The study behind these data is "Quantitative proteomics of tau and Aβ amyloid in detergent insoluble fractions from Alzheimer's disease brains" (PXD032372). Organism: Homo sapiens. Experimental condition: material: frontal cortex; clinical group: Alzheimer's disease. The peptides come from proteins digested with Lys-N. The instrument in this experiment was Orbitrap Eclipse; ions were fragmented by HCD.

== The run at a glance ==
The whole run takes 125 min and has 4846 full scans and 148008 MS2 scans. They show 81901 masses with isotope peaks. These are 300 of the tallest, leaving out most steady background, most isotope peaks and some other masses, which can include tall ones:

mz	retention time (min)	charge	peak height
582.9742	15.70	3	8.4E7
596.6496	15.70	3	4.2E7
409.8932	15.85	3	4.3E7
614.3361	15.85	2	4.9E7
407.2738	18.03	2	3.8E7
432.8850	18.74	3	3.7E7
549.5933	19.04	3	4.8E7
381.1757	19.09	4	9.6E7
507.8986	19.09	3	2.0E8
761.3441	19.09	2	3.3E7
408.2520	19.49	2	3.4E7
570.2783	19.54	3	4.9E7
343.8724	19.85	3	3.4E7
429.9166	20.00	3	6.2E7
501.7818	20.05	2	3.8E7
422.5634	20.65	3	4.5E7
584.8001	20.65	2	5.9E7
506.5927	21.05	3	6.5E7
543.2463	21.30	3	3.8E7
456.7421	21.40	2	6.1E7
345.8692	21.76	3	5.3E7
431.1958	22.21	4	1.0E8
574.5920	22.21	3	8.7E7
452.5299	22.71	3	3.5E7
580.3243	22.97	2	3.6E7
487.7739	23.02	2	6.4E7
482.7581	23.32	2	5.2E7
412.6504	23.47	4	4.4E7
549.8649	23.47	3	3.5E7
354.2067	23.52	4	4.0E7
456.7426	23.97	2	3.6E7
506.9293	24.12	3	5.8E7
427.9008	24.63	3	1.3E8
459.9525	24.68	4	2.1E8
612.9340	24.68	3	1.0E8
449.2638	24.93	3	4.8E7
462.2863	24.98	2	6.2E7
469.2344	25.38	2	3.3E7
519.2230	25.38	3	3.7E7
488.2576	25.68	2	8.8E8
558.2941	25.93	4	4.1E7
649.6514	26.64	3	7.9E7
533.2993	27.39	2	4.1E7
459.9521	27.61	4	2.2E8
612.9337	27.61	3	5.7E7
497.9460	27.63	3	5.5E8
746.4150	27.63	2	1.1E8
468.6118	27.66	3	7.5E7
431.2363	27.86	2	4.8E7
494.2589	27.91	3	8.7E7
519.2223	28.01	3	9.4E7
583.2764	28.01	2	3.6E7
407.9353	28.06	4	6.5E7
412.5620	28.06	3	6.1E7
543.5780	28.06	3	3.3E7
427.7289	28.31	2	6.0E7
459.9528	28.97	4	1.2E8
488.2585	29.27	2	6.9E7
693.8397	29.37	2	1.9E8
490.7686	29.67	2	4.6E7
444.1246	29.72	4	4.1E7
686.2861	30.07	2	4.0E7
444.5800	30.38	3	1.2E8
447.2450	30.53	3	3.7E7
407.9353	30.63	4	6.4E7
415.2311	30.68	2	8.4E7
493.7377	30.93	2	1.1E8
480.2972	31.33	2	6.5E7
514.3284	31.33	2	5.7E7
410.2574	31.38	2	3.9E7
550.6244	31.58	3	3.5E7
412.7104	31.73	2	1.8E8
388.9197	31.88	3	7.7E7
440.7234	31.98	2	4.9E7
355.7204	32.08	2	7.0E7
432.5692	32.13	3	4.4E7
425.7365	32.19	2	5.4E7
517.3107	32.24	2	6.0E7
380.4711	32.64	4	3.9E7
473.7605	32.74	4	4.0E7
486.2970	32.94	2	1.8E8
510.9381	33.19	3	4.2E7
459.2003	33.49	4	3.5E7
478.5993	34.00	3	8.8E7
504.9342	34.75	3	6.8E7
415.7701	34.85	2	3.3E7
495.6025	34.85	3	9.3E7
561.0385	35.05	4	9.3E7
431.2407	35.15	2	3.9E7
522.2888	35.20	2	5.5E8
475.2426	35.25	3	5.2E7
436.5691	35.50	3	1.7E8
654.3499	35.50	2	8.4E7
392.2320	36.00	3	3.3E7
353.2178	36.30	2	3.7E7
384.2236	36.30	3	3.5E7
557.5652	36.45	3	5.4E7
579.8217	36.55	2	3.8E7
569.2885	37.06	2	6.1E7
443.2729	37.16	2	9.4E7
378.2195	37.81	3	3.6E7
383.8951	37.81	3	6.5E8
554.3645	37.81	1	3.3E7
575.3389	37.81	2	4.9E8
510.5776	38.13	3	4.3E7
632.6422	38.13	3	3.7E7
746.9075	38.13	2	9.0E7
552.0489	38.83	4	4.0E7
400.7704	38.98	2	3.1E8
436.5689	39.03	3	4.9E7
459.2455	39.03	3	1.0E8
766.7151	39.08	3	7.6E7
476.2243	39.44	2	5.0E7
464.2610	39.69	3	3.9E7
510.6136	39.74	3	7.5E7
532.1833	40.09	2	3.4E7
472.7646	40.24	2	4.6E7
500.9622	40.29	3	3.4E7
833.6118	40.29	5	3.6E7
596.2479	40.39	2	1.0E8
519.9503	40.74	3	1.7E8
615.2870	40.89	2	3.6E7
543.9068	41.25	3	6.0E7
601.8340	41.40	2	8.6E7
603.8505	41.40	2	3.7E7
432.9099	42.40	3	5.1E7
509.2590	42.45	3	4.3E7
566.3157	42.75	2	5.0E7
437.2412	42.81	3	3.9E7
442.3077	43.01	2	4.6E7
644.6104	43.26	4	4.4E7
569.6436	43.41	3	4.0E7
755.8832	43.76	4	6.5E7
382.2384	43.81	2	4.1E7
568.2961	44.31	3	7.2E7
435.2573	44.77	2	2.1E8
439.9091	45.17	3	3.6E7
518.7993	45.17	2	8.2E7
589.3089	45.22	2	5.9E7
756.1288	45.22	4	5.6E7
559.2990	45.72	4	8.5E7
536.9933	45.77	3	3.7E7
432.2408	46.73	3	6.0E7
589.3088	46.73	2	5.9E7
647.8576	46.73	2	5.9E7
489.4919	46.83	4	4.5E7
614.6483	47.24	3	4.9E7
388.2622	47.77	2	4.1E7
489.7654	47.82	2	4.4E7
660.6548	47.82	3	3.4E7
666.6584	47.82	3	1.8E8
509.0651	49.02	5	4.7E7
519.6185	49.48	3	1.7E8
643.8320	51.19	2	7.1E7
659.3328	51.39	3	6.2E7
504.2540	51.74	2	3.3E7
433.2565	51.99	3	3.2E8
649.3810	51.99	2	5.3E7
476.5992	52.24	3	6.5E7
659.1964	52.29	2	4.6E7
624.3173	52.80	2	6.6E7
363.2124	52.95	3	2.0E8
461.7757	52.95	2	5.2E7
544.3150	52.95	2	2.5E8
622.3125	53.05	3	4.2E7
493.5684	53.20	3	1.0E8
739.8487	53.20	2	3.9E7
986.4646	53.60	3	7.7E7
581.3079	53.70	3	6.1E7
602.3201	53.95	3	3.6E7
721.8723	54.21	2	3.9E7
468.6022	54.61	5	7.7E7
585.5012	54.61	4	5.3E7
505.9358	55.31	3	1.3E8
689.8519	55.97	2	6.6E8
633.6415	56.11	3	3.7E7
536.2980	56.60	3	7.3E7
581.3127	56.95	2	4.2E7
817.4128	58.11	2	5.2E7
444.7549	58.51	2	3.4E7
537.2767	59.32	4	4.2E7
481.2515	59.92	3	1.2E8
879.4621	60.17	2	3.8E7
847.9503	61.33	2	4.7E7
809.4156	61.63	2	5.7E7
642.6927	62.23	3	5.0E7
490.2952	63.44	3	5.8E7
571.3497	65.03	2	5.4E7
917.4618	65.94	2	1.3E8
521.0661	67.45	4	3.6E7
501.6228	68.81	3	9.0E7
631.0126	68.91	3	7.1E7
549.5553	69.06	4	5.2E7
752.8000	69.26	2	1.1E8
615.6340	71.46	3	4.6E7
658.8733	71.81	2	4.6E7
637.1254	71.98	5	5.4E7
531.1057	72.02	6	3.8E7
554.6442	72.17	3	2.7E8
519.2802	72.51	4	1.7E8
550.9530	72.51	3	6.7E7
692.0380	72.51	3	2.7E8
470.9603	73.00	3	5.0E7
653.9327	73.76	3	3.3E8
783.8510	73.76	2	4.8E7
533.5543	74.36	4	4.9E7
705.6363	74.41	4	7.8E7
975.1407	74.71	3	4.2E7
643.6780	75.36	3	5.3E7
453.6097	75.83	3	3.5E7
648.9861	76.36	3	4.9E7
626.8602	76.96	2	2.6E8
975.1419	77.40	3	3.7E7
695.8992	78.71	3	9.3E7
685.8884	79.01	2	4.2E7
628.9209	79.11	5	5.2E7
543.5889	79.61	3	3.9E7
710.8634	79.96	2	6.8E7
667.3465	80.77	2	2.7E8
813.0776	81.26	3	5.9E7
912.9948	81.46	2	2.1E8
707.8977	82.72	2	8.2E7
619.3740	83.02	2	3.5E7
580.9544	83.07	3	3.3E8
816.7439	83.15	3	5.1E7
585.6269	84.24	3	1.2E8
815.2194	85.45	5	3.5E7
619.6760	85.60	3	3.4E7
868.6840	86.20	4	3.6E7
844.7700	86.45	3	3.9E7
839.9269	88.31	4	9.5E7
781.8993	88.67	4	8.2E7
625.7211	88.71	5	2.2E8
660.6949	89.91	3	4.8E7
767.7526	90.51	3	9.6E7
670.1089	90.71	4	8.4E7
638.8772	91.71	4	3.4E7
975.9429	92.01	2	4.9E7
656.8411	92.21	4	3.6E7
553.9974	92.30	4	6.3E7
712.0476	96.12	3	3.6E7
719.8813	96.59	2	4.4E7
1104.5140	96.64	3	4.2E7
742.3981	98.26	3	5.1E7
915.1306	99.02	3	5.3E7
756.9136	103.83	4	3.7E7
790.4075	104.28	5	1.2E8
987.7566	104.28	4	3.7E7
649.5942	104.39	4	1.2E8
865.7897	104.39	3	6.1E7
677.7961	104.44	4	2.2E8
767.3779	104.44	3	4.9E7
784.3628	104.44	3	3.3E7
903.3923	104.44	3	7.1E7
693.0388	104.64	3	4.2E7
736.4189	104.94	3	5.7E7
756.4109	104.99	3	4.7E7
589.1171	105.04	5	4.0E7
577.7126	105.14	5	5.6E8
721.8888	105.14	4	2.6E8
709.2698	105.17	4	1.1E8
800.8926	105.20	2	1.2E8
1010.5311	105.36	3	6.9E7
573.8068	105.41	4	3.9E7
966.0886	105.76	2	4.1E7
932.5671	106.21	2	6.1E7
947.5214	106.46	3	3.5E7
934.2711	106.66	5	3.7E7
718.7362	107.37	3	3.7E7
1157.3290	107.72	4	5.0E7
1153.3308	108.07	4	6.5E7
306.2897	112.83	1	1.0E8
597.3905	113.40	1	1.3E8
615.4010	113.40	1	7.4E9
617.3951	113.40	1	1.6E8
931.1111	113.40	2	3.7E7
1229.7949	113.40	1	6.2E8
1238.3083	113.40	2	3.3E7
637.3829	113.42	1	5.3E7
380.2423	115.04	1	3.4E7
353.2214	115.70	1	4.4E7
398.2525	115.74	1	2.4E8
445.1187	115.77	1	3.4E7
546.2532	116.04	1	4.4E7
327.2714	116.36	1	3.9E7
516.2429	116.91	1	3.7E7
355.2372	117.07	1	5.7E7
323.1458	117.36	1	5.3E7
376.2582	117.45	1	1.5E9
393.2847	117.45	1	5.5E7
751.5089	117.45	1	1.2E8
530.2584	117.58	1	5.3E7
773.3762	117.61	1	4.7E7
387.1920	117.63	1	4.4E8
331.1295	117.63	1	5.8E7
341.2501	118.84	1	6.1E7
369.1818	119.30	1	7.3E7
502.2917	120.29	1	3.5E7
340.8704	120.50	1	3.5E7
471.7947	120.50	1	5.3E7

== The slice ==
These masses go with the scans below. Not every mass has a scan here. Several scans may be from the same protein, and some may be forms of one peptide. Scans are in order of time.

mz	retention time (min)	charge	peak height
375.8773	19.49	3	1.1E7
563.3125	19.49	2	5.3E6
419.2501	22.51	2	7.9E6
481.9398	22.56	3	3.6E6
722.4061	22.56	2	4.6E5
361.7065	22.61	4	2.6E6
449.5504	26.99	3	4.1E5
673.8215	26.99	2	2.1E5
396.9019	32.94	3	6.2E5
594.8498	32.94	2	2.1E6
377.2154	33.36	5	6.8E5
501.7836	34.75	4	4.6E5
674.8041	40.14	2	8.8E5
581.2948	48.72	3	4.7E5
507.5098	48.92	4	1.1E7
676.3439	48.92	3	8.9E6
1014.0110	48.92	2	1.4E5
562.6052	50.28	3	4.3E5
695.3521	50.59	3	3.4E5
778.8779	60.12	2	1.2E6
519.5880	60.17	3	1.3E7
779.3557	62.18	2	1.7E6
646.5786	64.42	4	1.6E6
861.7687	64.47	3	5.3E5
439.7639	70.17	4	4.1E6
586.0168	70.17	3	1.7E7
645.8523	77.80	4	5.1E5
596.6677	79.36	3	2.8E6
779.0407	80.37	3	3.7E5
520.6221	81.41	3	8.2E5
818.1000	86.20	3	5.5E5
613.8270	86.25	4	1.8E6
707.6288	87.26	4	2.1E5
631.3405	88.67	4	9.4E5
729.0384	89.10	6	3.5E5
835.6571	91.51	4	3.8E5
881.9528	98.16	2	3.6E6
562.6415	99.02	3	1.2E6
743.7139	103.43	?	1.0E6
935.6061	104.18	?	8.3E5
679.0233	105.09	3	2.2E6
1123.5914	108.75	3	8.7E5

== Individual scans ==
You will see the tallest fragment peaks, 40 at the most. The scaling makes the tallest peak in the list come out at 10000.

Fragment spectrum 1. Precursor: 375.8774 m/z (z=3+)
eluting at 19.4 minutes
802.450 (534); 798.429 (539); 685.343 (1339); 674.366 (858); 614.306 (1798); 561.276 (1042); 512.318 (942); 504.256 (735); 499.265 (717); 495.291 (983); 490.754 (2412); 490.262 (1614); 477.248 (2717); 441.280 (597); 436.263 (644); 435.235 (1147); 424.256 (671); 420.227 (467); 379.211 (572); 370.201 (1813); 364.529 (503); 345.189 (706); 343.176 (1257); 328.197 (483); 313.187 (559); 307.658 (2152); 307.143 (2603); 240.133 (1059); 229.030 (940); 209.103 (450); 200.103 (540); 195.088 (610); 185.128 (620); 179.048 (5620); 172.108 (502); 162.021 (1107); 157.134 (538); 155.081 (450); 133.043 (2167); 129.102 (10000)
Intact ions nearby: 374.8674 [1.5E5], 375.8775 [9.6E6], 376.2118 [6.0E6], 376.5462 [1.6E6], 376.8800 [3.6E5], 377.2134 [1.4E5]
Best hit: KQALAHGLKC(+57.02) (confidence 99%)
Peak identities:
133.043	imm C(cam)
157.134	internal AL-CO
172.108	internal QA-CO
179.048	y1
185.128	internal AL
195.088	internal HG
200.103	internal QA
209.103	internal AH
240.133	b2-NH3
307.143	y2
307.658	y5++
313.187	internal QAL
328.197	b3
343.176	y6++
345.189	b7-NH3++
370.201	precursor-NH3+++
379.211	internal LAHG
420.227	y3
424.256	b4-NH3
435.235	y8++
436.263	internal HGLK
441.280	b4
477.248	y4
490.754	y9-NH3++
495.291	b5-NH3
499.265	y9++
512.318	b5
614.306	y5
685.343	y6
798.429	y7
802.450	b8-NH3

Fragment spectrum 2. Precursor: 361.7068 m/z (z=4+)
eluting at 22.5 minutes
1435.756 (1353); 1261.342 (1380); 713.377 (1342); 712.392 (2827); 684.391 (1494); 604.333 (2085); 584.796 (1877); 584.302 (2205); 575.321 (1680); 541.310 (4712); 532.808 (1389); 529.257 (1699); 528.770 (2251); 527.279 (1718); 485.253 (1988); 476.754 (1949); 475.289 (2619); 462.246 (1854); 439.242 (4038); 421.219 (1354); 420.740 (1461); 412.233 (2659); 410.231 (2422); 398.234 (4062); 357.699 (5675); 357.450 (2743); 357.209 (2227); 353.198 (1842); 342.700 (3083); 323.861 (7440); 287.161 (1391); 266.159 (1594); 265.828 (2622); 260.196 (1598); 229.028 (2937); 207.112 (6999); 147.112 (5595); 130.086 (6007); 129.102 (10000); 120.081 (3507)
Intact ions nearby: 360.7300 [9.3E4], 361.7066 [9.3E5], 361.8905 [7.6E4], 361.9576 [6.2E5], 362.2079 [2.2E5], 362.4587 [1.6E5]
Best hit: KSFARIHETNLK (confidence 99%)
Peak identities:
120.081	imm F
129.102	y1-H2O
130.086	y1-NH3
147.112	y1
260.196	y2
287.161	b5-NH3++
357.209	precursor-H2O++++
357.450	precursor-NH3++++
410.231	y10+++
412.233	b7-NH3++
420.740	b7++
439.242	y11+++
462.246	internal SFAR
475.289	y4
476.754	b8-NH3++
527.279	b9-NH3++
541.310	y9++
584.302	b10-NH3++
604.333	y5

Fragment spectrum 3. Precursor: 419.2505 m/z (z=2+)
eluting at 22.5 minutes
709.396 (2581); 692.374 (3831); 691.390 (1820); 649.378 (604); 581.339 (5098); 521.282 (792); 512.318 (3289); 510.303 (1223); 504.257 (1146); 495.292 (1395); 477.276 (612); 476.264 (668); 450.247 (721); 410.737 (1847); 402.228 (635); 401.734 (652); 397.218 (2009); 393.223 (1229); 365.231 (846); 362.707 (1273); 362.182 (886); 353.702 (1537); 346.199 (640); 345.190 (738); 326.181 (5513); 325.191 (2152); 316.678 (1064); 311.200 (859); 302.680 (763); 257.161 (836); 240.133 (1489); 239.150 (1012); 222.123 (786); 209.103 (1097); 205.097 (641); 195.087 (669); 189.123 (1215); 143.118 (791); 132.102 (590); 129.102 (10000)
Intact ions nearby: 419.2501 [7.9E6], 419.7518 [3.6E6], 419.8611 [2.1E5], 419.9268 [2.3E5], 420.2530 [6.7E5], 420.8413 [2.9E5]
Compared with scan 1, the neutral mass is about 288.12 Da lighter. Recurring here: scan 1's b5. Moved by the same mass: that scan's y3 to 132.102 (y1 here), y4 to 189.123 (y2 here), y5 to 326.181 (y3 here), y6 to 397.218 (y4 here), y7 to 510.303 (y5 here).
Best hit: KQALAHGL (confidence 99%)
Peak identities:
132.102	y1
189.123	y2
195.087	internal HG
209.103	internal AH
239.150	b2-H2O
240.133	b2-NH3
257.161	b2
316.678	b6-NH3++
325.191	b6++
326.181	y3
345.190	b7-NH3++
353.702	b7++
393.223	internal ALAH
397.218	y4
410.737	precursor-NH3++
495.292	b5-NH3
510.303	y5
512.318	b5
581.339	y6
649.378	b6
692.374	y7-NH3
709.396	y7

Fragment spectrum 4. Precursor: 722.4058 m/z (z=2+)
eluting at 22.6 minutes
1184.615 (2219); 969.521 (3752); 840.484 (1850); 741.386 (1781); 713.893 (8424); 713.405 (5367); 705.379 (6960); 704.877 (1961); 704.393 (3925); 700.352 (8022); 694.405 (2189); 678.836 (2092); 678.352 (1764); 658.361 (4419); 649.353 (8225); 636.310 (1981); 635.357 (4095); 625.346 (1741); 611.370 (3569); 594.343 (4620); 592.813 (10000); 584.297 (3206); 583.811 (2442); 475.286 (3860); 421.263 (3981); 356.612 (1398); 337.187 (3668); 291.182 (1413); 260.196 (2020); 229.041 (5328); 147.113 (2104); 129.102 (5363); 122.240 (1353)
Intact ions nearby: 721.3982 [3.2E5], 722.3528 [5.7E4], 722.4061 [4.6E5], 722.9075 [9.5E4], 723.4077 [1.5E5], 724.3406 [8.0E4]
The same neutral mass as scan 2, in a different charge state and at about the same time. Shared peaks include that scan's y1, y2 and y4.
Best hit: KSFARIHETNLK (confidence 99%)
Peak identities:
129.102	y1-H2O
147.113	y1
260.196	y2
475.286	y4
583.811	b10-H2O++
584.297	b10-NH3++
592.813	b10++
649.353	b11++
658.361	y11++
713.405	precursor-H2O++
713.893	precursor-NH3++
741.386	y6
840.484	b7
969.521	b8
1184.615	b10

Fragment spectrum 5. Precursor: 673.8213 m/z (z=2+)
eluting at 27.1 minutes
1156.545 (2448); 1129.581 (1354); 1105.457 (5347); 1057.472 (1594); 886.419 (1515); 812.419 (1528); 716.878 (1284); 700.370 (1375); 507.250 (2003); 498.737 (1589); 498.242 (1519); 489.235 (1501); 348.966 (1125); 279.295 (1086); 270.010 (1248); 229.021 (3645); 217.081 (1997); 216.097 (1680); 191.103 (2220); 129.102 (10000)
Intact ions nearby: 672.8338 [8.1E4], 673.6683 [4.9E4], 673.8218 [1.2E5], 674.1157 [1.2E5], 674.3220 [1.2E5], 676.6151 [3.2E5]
Best hit: KLPC(+57.02)RDDDGVTA (confidence 90%)
Peak identities:
191.103	y2
1057.472	b9
1105.457	y10
1156.545	b10

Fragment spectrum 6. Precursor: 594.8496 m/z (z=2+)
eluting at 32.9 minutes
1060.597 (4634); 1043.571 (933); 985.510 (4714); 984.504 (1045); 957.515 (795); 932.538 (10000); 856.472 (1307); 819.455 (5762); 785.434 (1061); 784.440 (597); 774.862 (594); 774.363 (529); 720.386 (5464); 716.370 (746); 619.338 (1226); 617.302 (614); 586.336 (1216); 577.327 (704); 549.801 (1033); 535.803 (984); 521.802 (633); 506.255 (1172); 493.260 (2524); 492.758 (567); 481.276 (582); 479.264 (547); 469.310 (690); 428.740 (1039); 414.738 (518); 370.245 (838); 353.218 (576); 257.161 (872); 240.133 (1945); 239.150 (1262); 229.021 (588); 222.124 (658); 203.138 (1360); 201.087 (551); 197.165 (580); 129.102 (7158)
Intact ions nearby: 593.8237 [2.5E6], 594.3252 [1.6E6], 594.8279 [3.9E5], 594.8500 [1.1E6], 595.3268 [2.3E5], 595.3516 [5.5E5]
Best hit: KQLVTITTRE (confidence 99%)
Peak identities:
239.150	b2-H2O
240.133	b2-NH3
257.161	b2
353.218	b3-NH3
370.245	b3
469.310	b4
506.255	y4
521.802	y9-H2O++
586.336	precursor-NH3++
619.338	y5
720.386	y6
819.455	y7
932.538	y8
1043.571	y9-NH3
1060.597	y9

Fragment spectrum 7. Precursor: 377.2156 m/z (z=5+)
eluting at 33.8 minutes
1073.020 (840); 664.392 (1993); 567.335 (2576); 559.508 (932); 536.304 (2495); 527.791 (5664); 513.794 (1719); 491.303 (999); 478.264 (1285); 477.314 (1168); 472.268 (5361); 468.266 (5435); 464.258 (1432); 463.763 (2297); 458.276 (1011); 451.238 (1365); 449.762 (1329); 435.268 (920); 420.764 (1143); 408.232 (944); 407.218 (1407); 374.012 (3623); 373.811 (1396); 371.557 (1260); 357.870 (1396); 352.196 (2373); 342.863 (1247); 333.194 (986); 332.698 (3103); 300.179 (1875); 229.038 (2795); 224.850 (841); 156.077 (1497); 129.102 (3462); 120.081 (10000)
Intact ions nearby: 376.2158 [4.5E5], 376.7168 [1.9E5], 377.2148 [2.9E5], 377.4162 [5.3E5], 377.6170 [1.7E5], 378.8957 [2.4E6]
Best hit: no peptide assigned

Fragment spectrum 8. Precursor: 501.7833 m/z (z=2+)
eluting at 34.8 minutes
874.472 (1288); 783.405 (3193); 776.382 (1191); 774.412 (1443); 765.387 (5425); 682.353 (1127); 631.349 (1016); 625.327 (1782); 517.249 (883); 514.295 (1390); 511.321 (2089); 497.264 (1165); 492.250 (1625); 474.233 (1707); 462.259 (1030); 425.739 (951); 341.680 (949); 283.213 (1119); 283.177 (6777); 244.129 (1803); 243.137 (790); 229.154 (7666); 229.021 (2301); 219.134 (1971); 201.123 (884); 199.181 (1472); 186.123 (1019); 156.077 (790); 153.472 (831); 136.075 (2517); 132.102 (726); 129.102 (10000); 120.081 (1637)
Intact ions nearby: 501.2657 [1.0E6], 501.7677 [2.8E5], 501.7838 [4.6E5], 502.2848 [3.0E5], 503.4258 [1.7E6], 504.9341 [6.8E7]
Best hit: KDFTPGKPL (confidence 95%)
Peak identities:
120.081	imm F
132.102	y1
229.154	y2
244.129	b2
283.177	internal PGK
474.233	b4-H2O
492.250	b4
511.321	y5
774.412	b7
874.472	y8

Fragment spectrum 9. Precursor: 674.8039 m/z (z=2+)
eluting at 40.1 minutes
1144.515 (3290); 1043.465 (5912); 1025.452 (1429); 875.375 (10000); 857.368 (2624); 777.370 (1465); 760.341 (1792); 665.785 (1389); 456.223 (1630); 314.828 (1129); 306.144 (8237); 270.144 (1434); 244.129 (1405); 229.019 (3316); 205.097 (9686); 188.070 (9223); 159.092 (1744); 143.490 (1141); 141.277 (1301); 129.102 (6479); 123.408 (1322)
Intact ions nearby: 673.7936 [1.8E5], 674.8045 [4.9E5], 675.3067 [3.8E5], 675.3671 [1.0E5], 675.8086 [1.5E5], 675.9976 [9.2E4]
Best hit: KTTGEENDPATW (confidence 90%)
Peak identities:
159.092	imm W
205.097	y1
270.144	internal PAT
306.144	y2
456.223	y4-H2O
760.341	b7
857.368	b8-H2O
875.375	b8
1025.452	b10-H2O
1043.465	b10
1144.515	b11

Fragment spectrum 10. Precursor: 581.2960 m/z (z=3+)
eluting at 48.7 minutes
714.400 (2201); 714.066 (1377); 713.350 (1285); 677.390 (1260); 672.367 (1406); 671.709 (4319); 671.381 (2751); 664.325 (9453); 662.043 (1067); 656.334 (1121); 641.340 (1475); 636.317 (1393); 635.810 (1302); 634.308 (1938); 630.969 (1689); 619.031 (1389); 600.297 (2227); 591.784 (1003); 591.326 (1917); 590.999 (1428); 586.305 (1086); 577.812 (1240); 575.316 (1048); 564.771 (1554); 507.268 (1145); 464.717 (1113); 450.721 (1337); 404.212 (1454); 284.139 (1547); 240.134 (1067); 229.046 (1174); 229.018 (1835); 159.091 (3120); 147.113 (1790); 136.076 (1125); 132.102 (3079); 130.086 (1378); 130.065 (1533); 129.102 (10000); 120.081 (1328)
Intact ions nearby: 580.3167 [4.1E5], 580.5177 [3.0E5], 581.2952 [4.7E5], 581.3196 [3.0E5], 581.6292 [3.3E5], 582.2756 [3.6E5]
Best hit: KGKC(+57.02)TTDHISAAGPWL (confidence 90%)
Peak identities:
132.102	y1
159.091	imm W
464.717	b8++
564.771	b10++
591.784	b11-NH3++
600.297	b11++
635.810	b12++
636.317	b12++ isotope
664.325	b13++

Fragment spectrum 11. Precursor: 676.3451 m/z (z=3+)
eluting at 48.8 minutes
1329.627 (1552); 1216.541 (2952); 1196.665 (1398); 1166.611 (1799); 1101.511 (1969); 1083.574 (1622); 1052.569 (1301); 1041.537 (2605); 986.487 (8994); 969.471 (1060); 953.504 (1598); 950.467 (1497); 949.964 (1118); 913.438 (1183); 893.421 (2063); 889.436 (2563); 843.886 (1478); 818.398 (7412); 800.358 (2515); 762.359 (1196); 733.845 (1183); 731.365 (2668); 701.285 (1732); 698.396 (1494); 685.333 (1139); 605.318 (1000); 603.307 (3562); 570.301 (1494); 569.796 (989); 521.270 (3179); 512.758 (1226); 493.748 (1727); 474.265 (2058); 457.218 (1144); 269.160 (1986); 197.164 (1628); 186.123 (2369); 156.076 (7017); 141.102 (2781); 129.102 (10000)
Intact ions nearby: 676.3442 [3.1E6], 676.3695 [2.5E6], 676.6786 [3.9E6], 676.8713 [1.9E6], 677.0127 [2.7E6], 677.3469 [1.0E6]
Best hit: KIVYGHLDDPASQEIERG (confidence 99%)
Peak identities:
457.218	internal VYGH
474.265	y4
493.748	y9++
512.758	b9-NH3++
521.270	b9++
569.796	b10++
603.307	y5
605.318	b11++
698.396	b6
731.365	y6
733.845	y13++
762.359	y14++
818.398	y7
843.886	y15++
889.436	y8
893.421	y16++
949.964	y17++
950.467	y17++ isotope
986.487	y9
1041.537	b9
1101.511	y10
1216.541	y11
1329.627	y12

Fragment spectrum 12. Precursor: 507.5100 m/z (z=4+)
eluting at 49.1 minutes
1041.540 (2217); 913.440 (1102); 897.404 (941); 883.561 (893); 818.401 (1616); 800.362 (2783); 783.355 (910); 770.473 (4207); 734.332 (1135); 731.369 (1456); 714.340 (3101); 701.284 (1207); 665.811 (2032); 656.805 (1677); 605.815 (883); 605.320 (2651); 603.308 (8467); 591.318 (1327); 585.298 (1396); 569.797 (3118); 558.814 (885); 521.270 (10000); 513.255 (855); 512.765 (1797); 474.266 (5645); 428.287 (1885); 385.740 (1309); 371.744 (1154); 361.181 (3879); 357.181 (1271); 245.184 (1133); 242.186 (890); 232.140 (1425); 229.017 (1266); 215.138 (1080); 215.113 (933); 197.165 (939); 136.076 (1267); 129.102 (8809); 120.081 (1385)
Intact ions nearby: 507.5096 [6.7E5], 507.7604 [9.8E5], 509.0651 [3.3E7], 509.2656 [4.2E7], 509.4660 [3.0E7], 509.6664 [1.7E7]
Same neutral mass as scan 11, at another charge and at about the same time. Recurring here: that scan's b9, b9++, b10++, b11++, y4, y5, y6 and y7.
Best hit: KIVYGHLDDPASQEIERG (confidence 99%)
Peak identities:
136.076	imm Y
215.113	y2-NH3
232.140	y2
242.186	b2
357.181	y6-H2O++
361.181	y3
474.266	y4
512.765	b9-NH3++
521.270	b9++
569.797	b10++
585.298	y5-H2O
603.308	y5
605.320	b11++
656.805	y12-NH3++
714.340	y6-NH3
731.369	y6
818.401	y7
1041.540	b9

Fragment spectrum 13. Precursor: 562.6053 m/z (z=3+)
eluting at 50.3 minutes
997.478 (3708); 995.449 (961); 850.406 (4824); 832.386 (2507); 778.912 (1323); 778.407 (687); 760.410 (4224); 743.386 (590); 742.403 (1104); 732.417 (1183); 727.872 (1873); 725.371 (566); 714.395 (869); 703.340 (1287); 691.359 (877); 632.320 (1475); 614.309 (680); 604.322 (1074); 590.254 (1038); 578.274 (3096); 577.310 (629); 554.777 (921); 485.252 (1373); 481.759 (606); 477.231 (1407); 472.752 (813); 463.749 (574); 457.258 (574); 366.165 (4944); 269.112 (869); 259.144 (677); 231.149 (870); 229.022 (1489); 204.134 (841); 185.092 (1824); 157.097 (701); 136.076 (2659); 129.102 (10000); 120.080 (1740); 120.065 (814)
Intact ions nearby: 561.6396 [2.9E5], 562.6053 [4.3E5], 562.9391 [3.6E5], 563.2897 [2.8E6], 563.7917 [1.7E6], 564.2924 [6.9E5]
Best hit: KFNPETDYLTGTDGK (confidence 90%)
Peak identities:
120.080	imm F
129.102	y1-H2O
136.076	imm Y
204.134	y2
259.144	b2-NH3
477.231	y5
554.777	b9++
578.274	y6
691.359	y7
832.386	b7
995.449	b8

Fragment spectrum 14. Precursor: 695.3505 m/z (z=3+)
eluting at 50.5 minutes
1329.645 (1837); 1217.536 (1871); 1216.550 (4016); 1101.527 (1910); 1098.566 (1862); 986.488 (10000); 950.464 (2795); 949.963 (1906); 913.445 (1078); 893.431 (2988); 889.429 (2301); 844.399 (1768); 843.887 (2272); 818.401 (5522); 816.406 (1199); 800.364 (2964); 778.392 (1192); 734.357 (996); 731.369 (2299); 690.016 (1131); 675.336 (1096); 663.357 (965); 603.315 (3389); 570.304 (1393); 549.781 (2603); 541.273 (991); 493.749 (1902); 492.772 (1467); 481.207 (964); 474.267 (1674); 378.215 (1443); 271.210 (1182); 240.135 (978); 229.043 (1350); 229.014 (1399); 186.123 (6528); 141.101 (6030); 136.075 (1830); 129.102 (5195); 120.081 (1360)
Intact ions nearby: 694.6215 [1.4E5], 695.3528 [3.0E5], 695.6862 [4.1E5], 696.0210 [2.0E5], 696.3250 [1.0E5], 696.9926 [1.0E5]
Best hit: (+57.02)-KIVYGHLDDPASQEIERG (confidence 45%) or K(+57.02)IVYGHLDDPASQEIERG (confidence 45%)
Too few site-determining ions to place the modification firmly.
Peak identities, taking the likeliest candidate:
136.075	imm Y
141.101	b2-H2O++
186.123	b1
271.210	a2
378.215	b6++
474.267	y4
481.207	internal HLDD
493.749	y9++
541.273	b9-NH3++
549.781	b9++
603.315	y5
731.369	y6
818.401	y7
843.887	y15++
889.429	y8
893.431	y16++
949.963	y17++
950.464	y17++ isotope
986.488	y9
1098.566	b9
1101.527	y10
1216.550	y11
1329.645	y12

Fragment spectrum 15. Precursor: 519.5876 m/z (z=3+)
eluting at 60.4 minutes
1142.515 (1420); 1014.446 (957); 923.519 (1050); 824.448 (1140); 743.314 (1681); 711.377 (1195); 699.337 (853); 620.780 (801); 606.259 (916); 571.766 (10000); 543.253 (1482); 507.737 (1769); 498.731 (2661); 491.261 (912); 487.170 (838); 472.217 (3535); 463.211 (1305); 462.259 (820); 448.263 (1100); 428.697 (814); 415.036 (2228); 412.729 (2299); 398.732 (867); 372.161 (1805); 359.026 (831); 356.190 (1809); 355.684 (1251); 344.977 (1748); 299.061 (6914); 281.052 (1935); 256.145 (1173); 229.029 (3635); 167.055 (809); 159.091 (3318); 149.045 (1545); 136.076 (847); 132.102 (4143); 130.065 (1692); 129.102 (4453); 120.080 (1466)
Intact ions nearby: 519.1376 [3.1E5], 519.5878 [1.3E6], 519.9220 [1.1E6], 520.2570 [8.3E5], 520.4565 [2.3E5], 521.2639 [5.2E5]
Compared with scan 10, this peptide measures about 185.13 Da lighter. Shared peaks include scan 10's y1. Moved by the same mass, divided by the ion's charge: scan 10's b8++ to 372.161 (b6++ here), b10++ to 472.217 (b8++ here), b11++ to 507.737 (b9++ here), b12++ to 543.253 (b10++ here), b13++ to 571.766 (b11++ here).
Best hit: KC(+57.02)TTDHISAAGPWL (confidence 99%)
Peak identities:
132.102	y1
159.091	imm W
372.161	b6++
463.211	b8-H2O++
472.217	b8++
498.731	b9-H2O++
507.737	b9++
543.253	b10++
571.766	b11++
606.259	b5
743.314	b6
1142.515	b11

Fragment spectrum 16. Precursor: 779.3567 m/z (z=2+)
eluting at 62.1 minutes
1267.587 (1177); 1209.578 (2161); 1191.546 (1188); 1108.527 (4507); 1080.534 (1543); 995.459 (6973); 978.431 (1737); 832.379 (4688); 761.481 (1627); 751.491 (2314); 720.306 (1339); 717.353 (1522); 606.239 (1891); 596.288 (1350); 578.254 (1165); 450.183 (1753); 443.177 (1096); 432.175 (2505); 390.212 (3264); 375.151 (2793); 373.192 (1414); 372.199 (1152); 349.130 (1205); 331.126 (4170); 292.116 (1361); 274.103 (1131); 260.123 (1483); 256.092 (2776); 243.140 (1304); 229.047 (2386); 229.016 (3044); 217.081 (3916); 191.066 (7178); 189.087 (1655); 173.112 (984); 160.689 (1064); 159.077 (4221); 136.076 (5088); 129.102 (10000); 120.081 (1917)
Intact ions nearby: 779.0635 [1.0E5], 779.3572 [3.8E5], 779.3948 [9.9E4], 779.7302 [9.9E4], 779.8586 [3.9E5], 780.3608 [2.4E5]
Against scan 13, the neutral mass is about 128.10 Da lighter. Shared peaks include that scan's b7 and b8. Moved by the same mass: that scan's y5 to 349.130 (y4 here), y6 to 450.183 (y5 here).
Best hit: KFNPETDYLTGTDG (confidence 99%)
Peak identities:
120.081	imm F
136.076	imm Y
159.077	internal TG
189.087	internal TD-CO
191.066	y2
217.081	internal TD
260.123	internal TGT
274.103	y3-H2O
292.116	y3
331.126	y4-H2O
349.130	y4
372.199	b3-H2O
373.192	b3-NH3
375.151	internal TGTD
390.212	b3
432.175	y5-H2O
443.177	internal PETD
450.183	y5
596.288	b10-H2O++
606.239	internal PETDY
717.353	b6
832.379	b7
978.431	b8-NH3
995.459	b8
1080.534	a9
1108.527	b9
1209.578	b10

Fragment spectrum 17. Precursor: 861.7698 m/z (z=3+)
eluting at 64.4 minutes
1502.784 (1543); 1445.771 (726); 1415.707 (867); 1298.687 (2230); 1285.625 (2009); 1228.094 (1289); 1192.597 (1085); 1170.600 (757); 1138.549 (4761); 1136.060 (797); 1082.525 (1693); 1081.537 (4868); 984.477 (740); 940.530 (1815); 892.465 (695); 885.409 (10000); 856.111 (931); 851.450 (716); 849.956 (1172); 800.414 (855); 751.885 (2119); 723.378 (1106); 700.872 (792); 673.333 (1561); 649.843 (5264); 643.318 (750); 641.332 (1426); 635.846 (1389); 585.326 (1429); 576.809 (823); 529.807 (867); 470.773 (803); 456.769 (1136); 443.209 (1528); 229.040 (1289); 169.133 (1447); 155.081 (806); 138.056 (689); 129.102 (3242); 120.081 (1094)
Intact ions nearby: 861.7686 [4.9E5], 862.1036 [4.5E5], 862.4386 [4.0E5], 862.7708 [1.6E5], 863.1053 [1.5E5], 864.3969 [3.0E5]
Best hit: KANSVRNAVTQEFGPVPDTARYY (confidence 90%)
Peak identities:
120.081	imm F
155.081	internal GP
443.209	y7++
470.773	b9++
576.809	b11-NH3++
585.326	b11++
641.332	b12-NH3++
643.318	y11++
649.843	b12++
673.333	y5
723.378	b13++
751.885	b14++
800.414	b15++
849.956	b16++
856.111	precursor-NH3+++
885.409	y7
940.530	b9
984.477	y8
1081.537	y9
1138.549	y10
1192.597	y21++
1228.094	y22++
1285.625	y11
1298.687	b12
1445.771	b13
1502.784	b14

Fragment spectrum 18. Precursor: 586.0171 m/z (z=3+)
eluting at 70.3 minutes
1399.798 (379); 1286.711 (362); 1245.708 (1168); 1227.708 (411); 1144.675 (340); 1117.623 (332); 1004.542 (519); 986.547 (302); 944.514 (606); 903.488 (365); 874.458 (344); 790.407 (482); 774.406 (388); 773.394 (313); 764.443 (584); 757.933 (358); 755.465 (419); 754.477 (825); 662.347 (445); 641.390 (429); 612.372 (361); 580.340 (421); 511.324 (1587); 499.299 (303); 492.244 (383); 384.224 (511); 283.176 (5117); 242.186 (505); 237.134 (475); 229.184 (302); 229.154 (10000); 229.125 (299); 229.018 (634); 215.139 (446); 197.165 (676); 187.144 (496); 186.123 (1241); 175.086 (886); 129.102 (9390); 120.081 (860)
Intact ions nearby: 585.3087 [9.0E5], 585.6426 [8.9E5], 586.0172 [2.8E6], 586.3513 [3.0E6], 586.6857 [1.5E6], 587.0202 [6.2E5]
Against scan 8, this peptide measures about 753.48 Da heavier. Shared peaks include scan 8's y2, y5 and y8. Shifted by that mass: that scan's b4 to 1245.708 (b11 here).
Best hit: KLTIQGLKDFTPGKPL (confidence 99%)
Peak identities:
120.081	imm F
186.123	internal GK
187.144	internal LT-CO
215.139	internal LT
229.154	y2
242.186	b2
283.176	internal PGK
384.224	internal TPGK
492.244	internal KDFT
499.299	b9++
511.324	y5
580.340	precursor-NH3+++
612.372	y6
641.390	b6
754.477	b7
757.933	y14++
764.443	b14++
874.458	y8
1144.675	b10
1227.708	b11-H2O
1245.708	b11
1399.798	b13

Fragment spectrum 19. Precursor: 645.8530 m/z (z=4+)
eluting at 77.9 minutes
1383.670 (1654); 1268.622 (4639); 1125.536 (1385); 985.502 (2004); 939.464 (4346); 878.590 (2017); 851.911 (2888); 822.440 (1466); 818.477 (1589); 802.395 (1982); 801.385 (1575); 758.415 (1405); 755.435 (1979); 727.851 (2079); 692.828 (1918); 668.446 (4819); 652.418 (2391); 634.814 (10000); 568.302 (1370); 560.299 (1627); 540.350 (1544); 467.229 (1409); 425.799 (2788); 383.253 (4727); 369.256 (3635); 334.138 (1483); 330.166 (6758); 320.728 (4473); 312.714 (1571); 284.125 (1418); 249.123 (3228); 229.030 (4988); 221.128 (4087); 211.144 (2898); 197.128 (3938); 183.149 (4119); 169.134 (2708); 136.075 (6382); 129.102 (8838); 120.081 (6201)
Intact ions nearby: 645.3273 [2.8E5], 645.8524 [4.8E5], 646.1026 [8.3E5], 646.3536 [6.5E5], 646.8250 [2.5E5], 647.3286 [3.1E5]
Best hit: KKQGLLPLTFADPADYNKIHPVD (confidence 99%)
Peak identities:
120.081	imm F
129.102	b2++
136.075	imm Y
169.134	internal PV-CO
183.149	internal LP-CO
197.128	internal PV
211.144	internal LP
221.128	internal TF-CO
249.123	internal TF
284.125	internal ADP
330.166	y3
334.138	internal FAD
383.253	b7++
467.229	y4
634.814	y11++
668.446	b6
727.851	y13++
801.385	y14++
822.440	y7
851.911	y15++
878.590	b8
985.502	y8
1268.622	y11
1383.670	y12

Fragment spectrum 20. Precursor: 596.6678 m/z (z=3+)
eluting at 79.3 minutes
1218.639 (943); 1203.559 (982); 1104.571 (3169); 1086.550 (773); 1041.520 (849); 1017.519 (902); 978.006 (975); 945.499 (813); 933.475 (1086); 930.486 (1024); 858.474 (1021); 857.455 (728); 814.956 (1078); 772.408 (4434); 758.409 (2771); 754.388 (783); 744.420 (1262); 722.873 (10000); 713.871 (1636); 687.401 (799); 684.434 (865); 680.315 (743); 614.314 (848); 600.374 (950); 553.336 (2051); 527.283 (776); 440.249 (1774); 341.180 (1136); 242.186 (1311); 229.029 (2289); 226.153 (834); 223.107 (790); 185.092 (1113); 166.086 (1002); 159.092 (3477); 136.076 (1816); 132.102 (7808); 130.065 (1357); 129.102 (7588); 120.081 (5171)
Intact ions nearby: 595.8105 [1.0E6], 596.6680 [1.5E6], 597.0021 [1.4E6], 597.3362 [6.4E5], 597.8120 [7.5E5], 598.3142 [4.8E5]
Best hit: KLTGSLSGWSSPKDVIL (confidence 99%)
Peak identities:
132.102	y1
159.092	imm W
185.092	internal SP
226.153	internal PK
242.186	b2
341.180	internal PKD
440.249	internal PKDV
553.336	internal PKDVI
600.374	b6
684.434	y6
687.401	b7
713.871	b14-H2O++
722.873	b14++
744.420	b8
772.408	b15++
1017.519	b10
1086.550	b11-H2O
1104.571	b11

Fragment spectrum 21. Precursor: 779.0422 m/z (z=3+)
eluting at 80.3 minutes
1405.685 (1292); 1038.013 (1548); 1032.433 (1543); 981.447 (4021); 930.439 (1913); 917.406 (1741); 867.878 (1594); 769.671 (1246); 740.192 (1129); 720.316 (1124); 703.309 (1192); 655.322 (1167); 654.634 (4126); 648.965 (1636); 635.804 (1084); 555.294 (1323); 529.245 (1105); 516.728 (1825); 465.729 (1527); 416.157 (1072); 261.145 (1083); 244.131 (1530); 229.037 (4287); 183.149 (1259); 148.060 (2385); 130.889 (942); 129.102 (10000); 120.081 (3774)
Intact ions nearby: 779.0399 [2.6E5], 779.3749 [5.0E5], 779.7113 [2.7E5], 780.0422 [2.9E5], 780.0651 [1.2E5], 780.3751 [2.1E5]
Best hit: KVAMSHFEPNEYIHYDLLE (confidence 90%)
Peak identities:
120.081	imm F
148.060	y1
261.145	y2
416.157	internal HYD
465.729	b8++
635.804	b11++
930.439	b8
981.447	b16++
1405.685	y11

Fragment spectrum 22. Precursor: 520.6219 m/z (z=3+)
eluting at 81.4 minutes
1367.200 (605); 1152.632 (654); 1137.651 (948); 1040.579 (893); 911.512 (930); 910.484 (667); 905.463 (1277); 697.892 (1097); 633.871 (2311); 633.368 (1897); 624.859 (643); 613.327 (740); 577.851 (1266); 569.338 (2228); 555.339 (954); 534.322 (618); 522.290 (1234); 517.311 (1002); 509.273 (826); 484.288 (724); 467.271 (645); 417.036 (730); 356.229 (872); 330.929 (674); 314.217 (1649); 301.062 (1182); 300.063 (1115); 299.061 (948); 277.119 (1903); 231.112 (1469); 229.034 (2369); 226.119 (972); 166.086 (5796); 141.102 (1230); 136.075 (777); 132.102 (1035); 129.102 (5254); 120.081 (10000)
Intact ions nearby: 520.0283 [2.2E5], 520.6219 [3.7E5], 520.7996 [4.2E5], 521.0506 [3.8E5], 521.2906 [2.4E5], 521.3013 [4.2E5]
Best hit: KNIQELLRAAQEF (confidence 99%)
Peak identities:
120.081	imm F
166.086	y1
226.119	b2-NH3
277.119	y2-H2O
356.229	b3
484.288	b4
569.338	b10++
613.327	b5
624.859	b11-NH3++
633.368	b11++
633.871	b11++ isotope
697.892	b12++

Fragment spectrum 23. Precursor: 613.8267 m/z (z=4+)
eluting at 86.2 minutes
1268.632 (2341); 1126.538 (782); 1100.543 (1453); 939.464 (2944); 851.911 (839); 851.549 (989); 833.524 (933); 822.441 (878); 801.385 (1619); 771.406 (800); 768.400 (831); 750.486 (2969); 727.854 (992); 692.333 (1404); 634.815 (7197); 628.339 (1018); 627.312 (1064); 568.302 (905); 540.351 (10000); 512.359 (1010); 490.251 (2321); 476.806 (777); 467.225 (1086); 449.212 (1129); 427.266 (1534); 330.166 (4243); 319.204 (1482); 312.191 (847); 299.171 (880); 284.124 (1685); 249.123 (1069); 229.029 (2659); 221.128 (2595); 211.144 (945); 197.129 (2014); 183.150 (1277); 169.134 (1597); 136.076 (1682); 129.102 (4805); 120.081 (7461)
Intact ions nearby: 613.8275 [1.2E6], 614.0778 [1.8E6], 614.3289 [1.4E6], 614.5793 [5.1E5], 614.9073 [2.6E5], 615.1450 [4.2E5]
Relative to scan 19, the neutral mass is about 128.11 Da lighter. Shared peaks include scan 19's y3, y4, y7, y11, y11++, y13++, y14++ and y15++. Moved by the same mass, divided by the ion's charge: that scan's b6 to 540.351 (b5 here), b7++ to 319.204 (b6++ here), b8 to 750.486 (b7 here).
Best hit: KQGLLPLTFADPADYNKIHPVD (confidence 99%)
Peak identities:
120.081	b2-H2O++
136.076	imm Y
169.134	internal PV-CO
183.150	internal LP-CO
197.129	internal PV
211.144	internal LP
221.128	internal TF-CO
249.123	internal TF
284.124	internal ADP
299.171	internal QGL
312.191	internal PLT
319.204	b6++
330.166	y3
427.266	b4
449.212	y4-H2O
467.225	y4
512.359	a5
540.351	b5
634.815	y11++
692.333	y12++
727.854	y13++
750.486	b7
801.385	y14++
822.441	y7
833.524	b8-H2O
851.549	b8
851.911	y15++
1100.543	y9
1268.632	y11

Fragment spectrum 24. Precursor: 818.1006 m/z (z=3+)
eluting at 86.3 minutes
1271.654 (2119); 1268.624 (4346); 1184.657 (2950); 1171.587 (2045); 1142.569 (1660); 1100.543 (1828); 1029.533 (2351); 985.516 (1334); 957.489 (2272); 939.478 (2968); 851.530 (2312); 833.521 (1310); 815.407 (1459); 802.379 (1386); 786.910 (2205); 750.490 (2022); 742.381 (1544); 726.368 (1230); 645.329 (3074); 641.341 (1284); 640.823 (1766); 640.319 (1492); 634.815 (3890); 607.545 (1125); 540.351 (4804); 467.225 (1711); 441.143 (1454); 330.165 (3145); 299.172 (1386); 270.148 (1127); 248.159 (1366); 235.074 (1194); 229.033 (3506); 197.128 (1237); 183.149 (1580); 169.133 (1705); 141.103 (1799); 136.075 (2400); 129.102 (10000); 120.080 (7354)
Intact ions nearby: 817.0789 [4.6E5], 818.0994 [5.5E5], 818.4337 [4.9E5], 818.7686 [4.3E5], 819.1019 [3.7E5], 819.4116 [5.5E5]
The same neutral mass as scan 23, at another charge and at about the same time. Shared peaks include that scan's b5, b7, b8, y3, y4, y9, y11 and y11++.
Best hit: KQGLLPLTFADPADYNKIHPVD (confidence 90%)
Peak identities:
120.080	b2-H2O++
136.075	imm Y
169.133	internal PV-CO
197.128	internal PV
299.172	internal QGL
330.165	y3
467.225	y4
540.351	b5
634.815	y11++
645.329	internal PLTFAD
750.490	b7
833.521	b8-H2O
851.530	b8
985.516	y8
1100.543	y9
1171.587	y10
1184.657	b11
1268.624	y11

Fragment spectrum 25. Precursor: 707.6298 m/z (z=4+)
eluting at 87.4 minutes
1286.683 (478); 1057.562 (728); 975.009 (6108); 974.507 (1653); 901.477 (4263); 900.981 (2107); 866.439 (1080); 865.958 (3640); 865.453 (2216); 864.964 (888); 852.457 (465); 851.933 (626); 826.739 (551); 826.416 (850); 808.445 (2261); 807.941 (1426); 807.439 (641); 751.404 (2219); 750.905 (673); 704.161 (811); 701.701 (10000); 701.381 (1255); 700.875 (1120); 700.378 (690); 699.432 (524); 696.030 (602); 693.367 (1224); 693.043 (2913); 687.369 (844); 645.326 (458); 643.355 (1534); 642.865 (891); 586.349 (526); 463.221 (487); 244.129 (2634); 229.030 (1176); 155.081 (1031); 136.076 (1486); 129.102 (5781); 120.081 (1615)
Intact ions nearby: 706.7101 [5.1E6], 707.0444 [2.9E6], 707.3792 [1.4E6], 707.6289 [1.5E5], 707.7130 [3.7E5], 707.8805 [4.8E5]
Best hit: KGSKSPDLLMYQGPPDTAEIIKTLPQ (confidence 60%)
Peak identities:
136.076	imm Y
244.129	y2
586.349	y5
699.432	y6
852.457	y23+++
1057.562	b10

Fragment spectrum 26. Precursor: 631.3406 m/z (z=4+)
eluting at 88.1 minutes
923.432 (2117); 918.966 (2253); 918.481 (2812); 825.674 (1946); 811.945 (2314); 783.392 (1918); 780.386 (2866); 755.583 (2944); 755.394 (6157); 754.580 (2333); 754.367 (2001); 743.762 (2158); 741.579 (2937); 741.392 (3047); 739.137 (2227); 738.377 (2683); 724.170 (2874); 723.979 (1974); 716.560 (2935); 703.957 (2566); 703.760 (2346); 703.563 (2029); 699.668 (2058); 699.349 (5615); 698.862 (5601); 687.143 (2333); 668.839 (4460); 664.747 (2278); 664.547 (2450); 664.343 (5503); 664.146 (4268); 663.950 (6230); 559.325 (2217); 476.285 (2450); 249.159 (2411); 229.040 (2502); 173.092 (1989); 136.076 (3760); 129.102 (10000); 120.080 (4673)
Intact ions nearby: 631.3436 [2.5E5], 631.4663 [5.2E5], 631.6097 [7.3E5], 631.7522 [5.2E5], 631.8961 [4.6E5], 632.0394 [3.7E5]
Best hit: KFRGHLDNISNNLLIGAINIENG (confidence 60%)
Peak identities:
120.080	imm F
698.862	b12++
755.394	b13++
811.945	b14++

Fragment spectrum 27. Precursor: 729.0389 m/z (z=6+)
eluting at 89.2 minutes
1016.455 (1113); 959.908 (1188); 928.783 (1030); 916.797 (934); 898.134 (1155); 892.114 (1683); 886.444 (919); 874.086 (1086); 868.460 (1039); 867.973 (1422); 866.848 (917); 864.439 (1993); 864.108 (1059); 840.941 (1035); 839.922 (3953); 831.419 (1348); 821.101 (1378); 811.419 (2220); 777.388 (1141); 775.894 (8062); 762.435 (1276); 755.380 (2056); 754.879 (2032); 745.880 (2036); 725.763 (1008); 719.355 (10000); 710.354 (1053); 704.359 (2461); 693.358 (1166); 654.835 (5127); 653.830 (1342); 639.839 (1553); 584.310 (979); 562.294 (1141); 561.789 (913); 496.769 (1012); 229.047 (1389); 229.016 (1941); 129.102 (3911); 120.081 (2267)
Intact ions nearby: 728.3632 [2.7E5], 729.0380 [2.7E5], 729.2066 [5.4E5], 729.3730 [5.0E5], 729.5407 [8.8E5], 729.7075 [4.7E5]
Best hit: KC(+57.02)IIKHPN(+0.98)GTQETILLNHTFNETQIEWFRAGSALNRM (confidence 75%)
Peak identities:
120.081	imm F
496.769	b8++
561.789	y10++
562.294	y10++ isotope
639.839	b11++
654.835	y11++
704.359	b12++
710.354	y12-H2O++
719.355	y12++
745.880	b13-H2O++
754.879	b13++
755.380	b13++ isotope
762.435	b6-H2O
775.894	y13++
811.419	b14++
821.101	b21+++
831.419	y14-NH3++
839.922	y14++
864.108	b22+++
864.439	b22+++ isotope
867.973	b15++
916.797	y23+++

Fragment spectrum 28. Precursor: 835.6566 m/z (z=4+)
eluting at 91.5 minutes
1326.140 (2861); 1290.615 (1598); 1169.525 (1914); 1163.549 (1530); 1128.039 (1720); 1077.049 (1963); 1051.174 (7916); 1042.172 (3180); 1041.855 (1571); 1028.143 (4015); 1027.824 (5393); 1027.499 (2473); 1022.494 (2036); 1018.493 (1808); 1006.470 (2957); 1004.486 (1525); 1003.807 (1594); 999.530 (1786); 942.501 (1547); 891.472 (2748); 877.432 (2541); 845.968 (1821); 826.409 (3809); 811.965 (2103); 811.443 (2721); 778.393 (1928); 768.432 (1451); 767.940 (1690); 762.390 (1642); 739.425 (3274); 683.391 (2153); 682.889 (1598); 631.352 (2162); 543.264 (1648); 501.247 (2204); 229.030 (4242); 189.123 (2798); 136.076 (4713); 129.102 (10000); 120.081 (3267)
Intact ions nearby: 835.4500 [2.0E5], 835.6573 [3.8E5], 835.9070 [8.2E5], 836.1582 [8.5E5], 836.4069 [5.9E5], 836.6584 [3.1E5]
Best hit: KEGWPLDIRVGLIGSC(+57.02)TNSSYEDMGRSAAVA (confidence 99%)
Peak identities:
136.076	imm Y
189.123	y2
501.247	b4
631.352	y7
682.889	b12++
683.391	b12++ isotope
739.425	b13++
762.390	y8
767.940	b14++
811.443	b15++
826.409	b7
877.432	y9
891.472	b16++
1003.807	b27+++
1006.470	y10
1027.499	b28+++
1028.143	y29+++
1051.174	b29+++
1077.049	b20-H2O++
1169.525	y11

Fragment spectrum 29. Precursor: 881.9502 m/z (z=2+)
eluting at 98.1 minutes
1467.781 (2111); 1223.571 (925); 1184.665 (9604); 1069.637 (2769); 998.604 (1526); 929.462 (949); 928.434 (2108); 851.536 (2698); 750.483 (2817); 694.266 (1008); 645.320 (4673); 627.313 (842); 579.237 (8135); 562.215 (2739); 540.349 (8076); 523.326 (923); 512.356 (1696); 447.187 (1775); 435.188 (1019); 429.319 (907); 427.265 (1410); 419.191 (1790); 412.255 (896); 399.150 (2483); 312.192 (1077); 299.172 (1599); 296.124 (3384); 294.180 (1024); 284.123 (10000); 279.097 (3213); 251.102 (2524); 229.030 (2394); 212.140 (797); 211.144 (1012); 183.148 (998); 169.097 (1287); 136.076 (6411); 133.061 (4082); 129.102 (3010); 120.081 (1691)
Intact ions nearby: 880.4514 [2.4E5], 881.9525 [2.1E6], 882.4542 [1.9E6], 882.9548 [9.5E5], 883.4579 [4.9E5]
Compared with scan 23, the neutral mass is about 689.39 Da lighter. The peaks in common include scan 23's b4, b5, b7 and b8. Moved by the same mass: scan 23's y11 to 579.237 (y5 here).
Best hit: KQGLLPLTFADPADYN (confidence 99%)
Peak identities:
120.081	imm F
133.061	y1
136.076	imm Y
169.097	internal PA
183.148	internal LP-CO
211.144	internal LP
279.097	y2-NH3
284.123	internal ADP
294.180	internal PLT-H2O
296.124	y2
299.172	internal QGL
312.192	internal PLT
399.150	internal DPAD
412.255	internal QGLL
427.265	b4
435.188	internal TFAD
447.187	internal PADY
512.356	a5
523.326	b5-NH3
540.349	b5
562.215	y5-NH3
579.237	y5
645.320	internal PLTFAD
694.266	y6
750.483	b7
851.536	b8
998.604	b9
1069.637	b10
1184.665	b11
1467.781	b14

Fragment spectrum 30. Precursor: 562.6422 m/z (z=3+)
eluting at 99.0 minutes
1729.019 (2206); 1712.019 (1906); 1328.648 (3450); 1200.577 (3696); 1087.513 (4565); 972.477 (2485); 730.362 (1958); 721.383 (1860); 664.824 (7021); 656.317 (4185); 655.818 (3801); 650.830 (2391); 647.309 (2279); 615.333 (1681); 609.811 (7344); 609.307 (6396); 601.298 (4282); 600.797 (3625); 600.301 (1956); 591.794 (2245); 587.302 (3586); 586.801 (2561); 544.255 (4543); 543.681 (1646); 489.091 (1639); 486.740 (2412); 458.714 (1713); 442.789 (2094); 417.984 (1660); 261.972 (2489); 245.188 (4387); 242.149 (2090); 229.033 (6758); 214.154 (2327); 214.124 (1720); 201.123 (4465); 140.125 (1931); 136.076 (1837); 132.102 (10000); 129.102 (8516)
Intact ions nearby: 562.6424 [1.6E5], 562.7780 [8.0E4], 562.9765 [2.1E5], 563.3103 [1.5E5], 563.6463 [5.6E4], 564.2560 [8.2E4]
Best hit: KWDGKDLEDLQILI (confidence 99%)
Peak identities:
132.102	y1
214.154	internal LQ-CO
242.149	internal LQ
245.188	y2
486.740	b8++
544.255	b9++
591.794	b10-H2O++
600.797	b10++
601.298	b10++ isotope
615.333	b5
655.818	b11-H2O++
656.317	b11-NH3++
664.824	b11++
721.383	b12++
730.362	b6
972.477	b8
1087.513	b9
1200.577	b10
1328.648	b11

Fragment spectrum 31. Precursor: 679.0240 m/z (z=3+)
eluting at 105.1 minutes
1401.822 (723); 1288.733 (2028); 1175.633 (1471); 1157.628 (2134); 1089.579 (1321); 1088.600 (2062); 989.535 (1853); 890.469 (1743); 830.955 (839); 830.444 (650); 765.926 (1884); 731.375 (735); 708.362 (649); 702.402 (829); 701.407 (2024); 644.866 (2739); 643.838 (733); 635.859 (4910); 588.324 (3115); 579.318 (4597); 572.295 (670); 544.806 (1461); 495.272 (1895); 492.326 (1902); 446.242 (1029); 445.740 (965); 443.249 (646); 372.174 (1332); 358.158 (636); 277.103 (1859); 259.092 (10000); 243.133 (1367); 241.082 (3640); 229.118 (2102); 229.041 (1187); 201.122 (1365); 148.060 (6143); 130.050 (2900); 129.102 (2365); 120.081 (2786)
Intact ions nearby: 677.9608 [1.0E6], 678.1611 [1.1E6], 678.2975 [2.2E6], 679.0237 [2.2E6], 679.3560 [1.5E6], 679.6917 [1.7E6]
Best hit: KLHLPADDVVSIIEEVEE (confidence 99%)
Peak identities:
130.050	y1-H2O
148.060	y1
201.122	internal SI
229.118	internal EV
243.133	internal IE
259.092	y2-H2O
277.103	y2
358.158	y3-H2O
372.174	internal IEE
443.249	internal SIIE
445.740	b8++
446.242	b8++ isotope
492.326	b4
495.272	b9++
544.806	b10++
579.318	b11-H2O++
588.324	b11++
635.859	b12-H2O++
644.866	b12++
701.407	b13++
765.926	b14++
830.444	b15++
890.469	b8
989.535	b9
1088.600	b10
1157.628	b11-H2O
1175.633	b11
1288.733	b12
1401.822	b13

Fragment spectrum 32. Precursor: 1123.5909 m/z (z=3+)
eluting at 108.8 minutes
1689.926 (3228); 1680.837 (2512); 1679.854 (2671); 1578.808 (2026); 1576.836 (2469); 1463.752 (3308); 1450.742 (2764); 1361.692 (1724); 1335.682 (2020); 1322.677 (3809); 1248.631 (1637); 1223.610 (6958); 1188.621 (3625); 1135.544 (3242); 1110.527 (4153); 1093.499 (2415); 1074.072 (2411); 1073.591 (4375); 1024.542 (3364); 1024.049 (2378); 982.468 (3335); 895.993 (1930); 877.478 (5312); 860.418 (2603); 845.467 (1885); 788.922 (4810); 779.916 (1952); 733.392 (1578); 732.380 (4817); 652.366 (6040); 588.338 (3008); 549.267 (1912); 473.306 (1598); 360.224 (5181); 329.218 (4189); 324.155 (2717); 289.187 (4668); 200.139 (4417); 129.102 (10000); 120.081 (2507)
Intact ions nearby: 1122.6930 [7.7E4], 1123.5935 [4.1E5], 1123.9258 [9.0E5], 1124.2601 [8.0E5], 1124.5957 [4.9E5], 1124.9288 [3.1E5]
Best hit: KTVPPEPGAPVDFQLLTQQVIQC(+57.02)AYDIAKAA (confidence 99%)
Peak identities:
120.081	imm F
200.139	internal AK
289.187	y3
324.155	internal PPE
329.218	b3
360.224	y4
473.306	y5
549.267	internal PPEPGA
588.338	y6
652.366	b6
732.380	b14++
733.392	y7-H2O
779.916	b15-H2O++
788.922	b15++
845.467	b16++
877.478	b9
895.993	b17++
982.468	y9
1024.049	b19++
1073.591	b11
1093.499	y10-NH3
1110.527	y10
1188.621	b12
1223.610	y11
1322.677	y12
1335.682	b13
1450.742	y13
1463.752	b14
1576.836	b15
1578.808	y14
1679.854	y15
1689.926	b16

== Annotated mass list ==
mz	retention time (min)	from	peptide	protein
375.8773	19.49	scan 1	KQALAHGLKC(+57.02)	ACO2
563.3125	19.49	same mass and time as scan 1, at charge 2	KQALAHGLKC(+57.02)	ACO2
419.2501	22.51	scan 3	KQALAHGL	ACO2
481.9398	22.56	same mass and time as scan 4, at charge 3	KSFARIHETNLK	ACO2
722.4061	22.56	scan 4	KSFARIHETNLK	ACO2
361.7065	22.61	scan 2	KSFARIHETNLK	ACO2
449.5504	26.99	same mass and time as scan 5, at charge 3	KLPC(+57.02)RDDDGVTA	GIT1
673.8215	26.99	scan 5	KLPC(+57.02)RDDDGVTA	GIT1
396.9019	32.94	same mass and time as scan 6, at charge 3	KQLVTITTRE	GIT1
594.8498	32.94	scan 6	KQLVTITTRE	GIT1
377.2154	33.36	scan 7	no label	-
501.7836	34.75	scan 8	KDFTPGKPL	ACO2
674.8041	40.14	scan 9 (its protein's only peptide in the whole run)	KTTGEENDPATW	DNM1L (rests on one peptide)
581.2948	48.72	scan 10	KGKC(+57.02)TTDHISAAGPWL	ACO2
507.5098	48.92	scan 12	KIVYGHLDDPASQEIERG	ACO2
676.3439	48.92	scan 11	KIVYGHLDDPASQEIERG	ACO2
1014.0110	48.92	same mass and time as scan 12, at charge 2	KIVYGHLDDPASQEIERG	ACO2
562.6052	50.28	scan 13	KFNPETDYLTGTDGK	ACO2
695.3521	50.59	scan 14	(+57.02)-KIVYGHLDDPASQEIERG (site uncertain)	ACO2
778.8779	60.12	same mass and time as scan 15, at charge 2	KC(+57.02)TTDHISAAGPWL	ACO2
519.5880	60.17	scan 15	KC(+57.02)TTDHISAAGPWL	ACO2
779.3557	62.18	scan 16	KFNPETDYLTGTDG	ACO2
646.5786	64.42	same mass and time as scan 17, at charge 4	KANSVRNAVTQEFGPVPDTARYY	ACO2
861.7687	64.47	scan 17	KANSVRNAVTQEFGPVPDTARYY	ACO2
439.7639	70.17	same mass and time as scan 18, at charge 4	KLTIQGLKDFTPGKPL	ACO2
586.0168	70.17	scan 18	KLTIQGLKDFTPGKPL	ACO2
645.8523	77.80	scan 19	KKQGLLPLTFADPADYNKIHPVD	ACO2
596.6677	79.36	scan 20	KLTGSLSGWSSPKDVIL	ACO2
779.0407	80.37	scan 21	KVAMSHFEPNEYIHYDLLE	ACO2
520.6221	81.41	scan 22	KNIQELLRAAQEF	GIT1
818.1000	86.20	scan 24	KQGLLPLTFADPADYNKIHPVD	ACO2
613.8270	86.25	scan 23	KQGLLPLTFADPADYNKIHPVD	ACO2
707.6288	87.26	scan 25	KGSKSPDLLMYQGPPDTAEIIKTLPQ (uncertain)	KGD4, if the peptide is right
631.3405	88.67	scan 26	KFRGHLDNISNNLLIGAINIENG (uncertain)	ACO2, if the peptide is right
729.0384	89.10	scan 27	KC(+57.02)IIKHPN(+0.98)GTQETILLNHTFNETQIEWFRAGSALNRM (uncertain)	ACO2, if the peptide is right
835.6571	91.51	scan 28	KEGWPLDIRVGLIGSC(+57.02)TNSSYEDMGRSAAVA	ACO2
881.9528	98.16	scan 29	KQGLLPLTFADPADYN	ACO2
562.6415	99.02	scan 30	KWDGKDLEDLQILI	ACO2
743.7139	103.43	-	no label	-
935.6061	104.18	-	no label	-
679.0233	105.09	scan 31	KLHLPADDVVSIIEEVEE	VGF
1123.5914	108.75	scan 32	KTVPPEPGAPVDFQLLTQQVIQC(+57.02)AYDIAKAA	GIT1

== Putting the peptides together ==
- Scans 1, 2, 3, 4, 8, 10, 11, 12, 13, 14, 15, 16, 17, 18, 19, 20, 21, 23, 24, 28, 29 and 30: 18 peptides of Aconitate hydratase, mitochondrial (ACO2, Q99798). These scans cover residues 31-49, 68-85, 233-249, 370-410, 506-520, 573-586, 589-604, 628-650 and 689-738 of its 780 residues. Scans 26 and 27 may belong here too.
- Scans 5, 6, 22 and 32: 4 peptides of ARF GTPase-activating protein GIT1 (GIT1, Q9Y2X7). These scans cover residues 119-130, 654-666 and 718-758 of its 761 residues.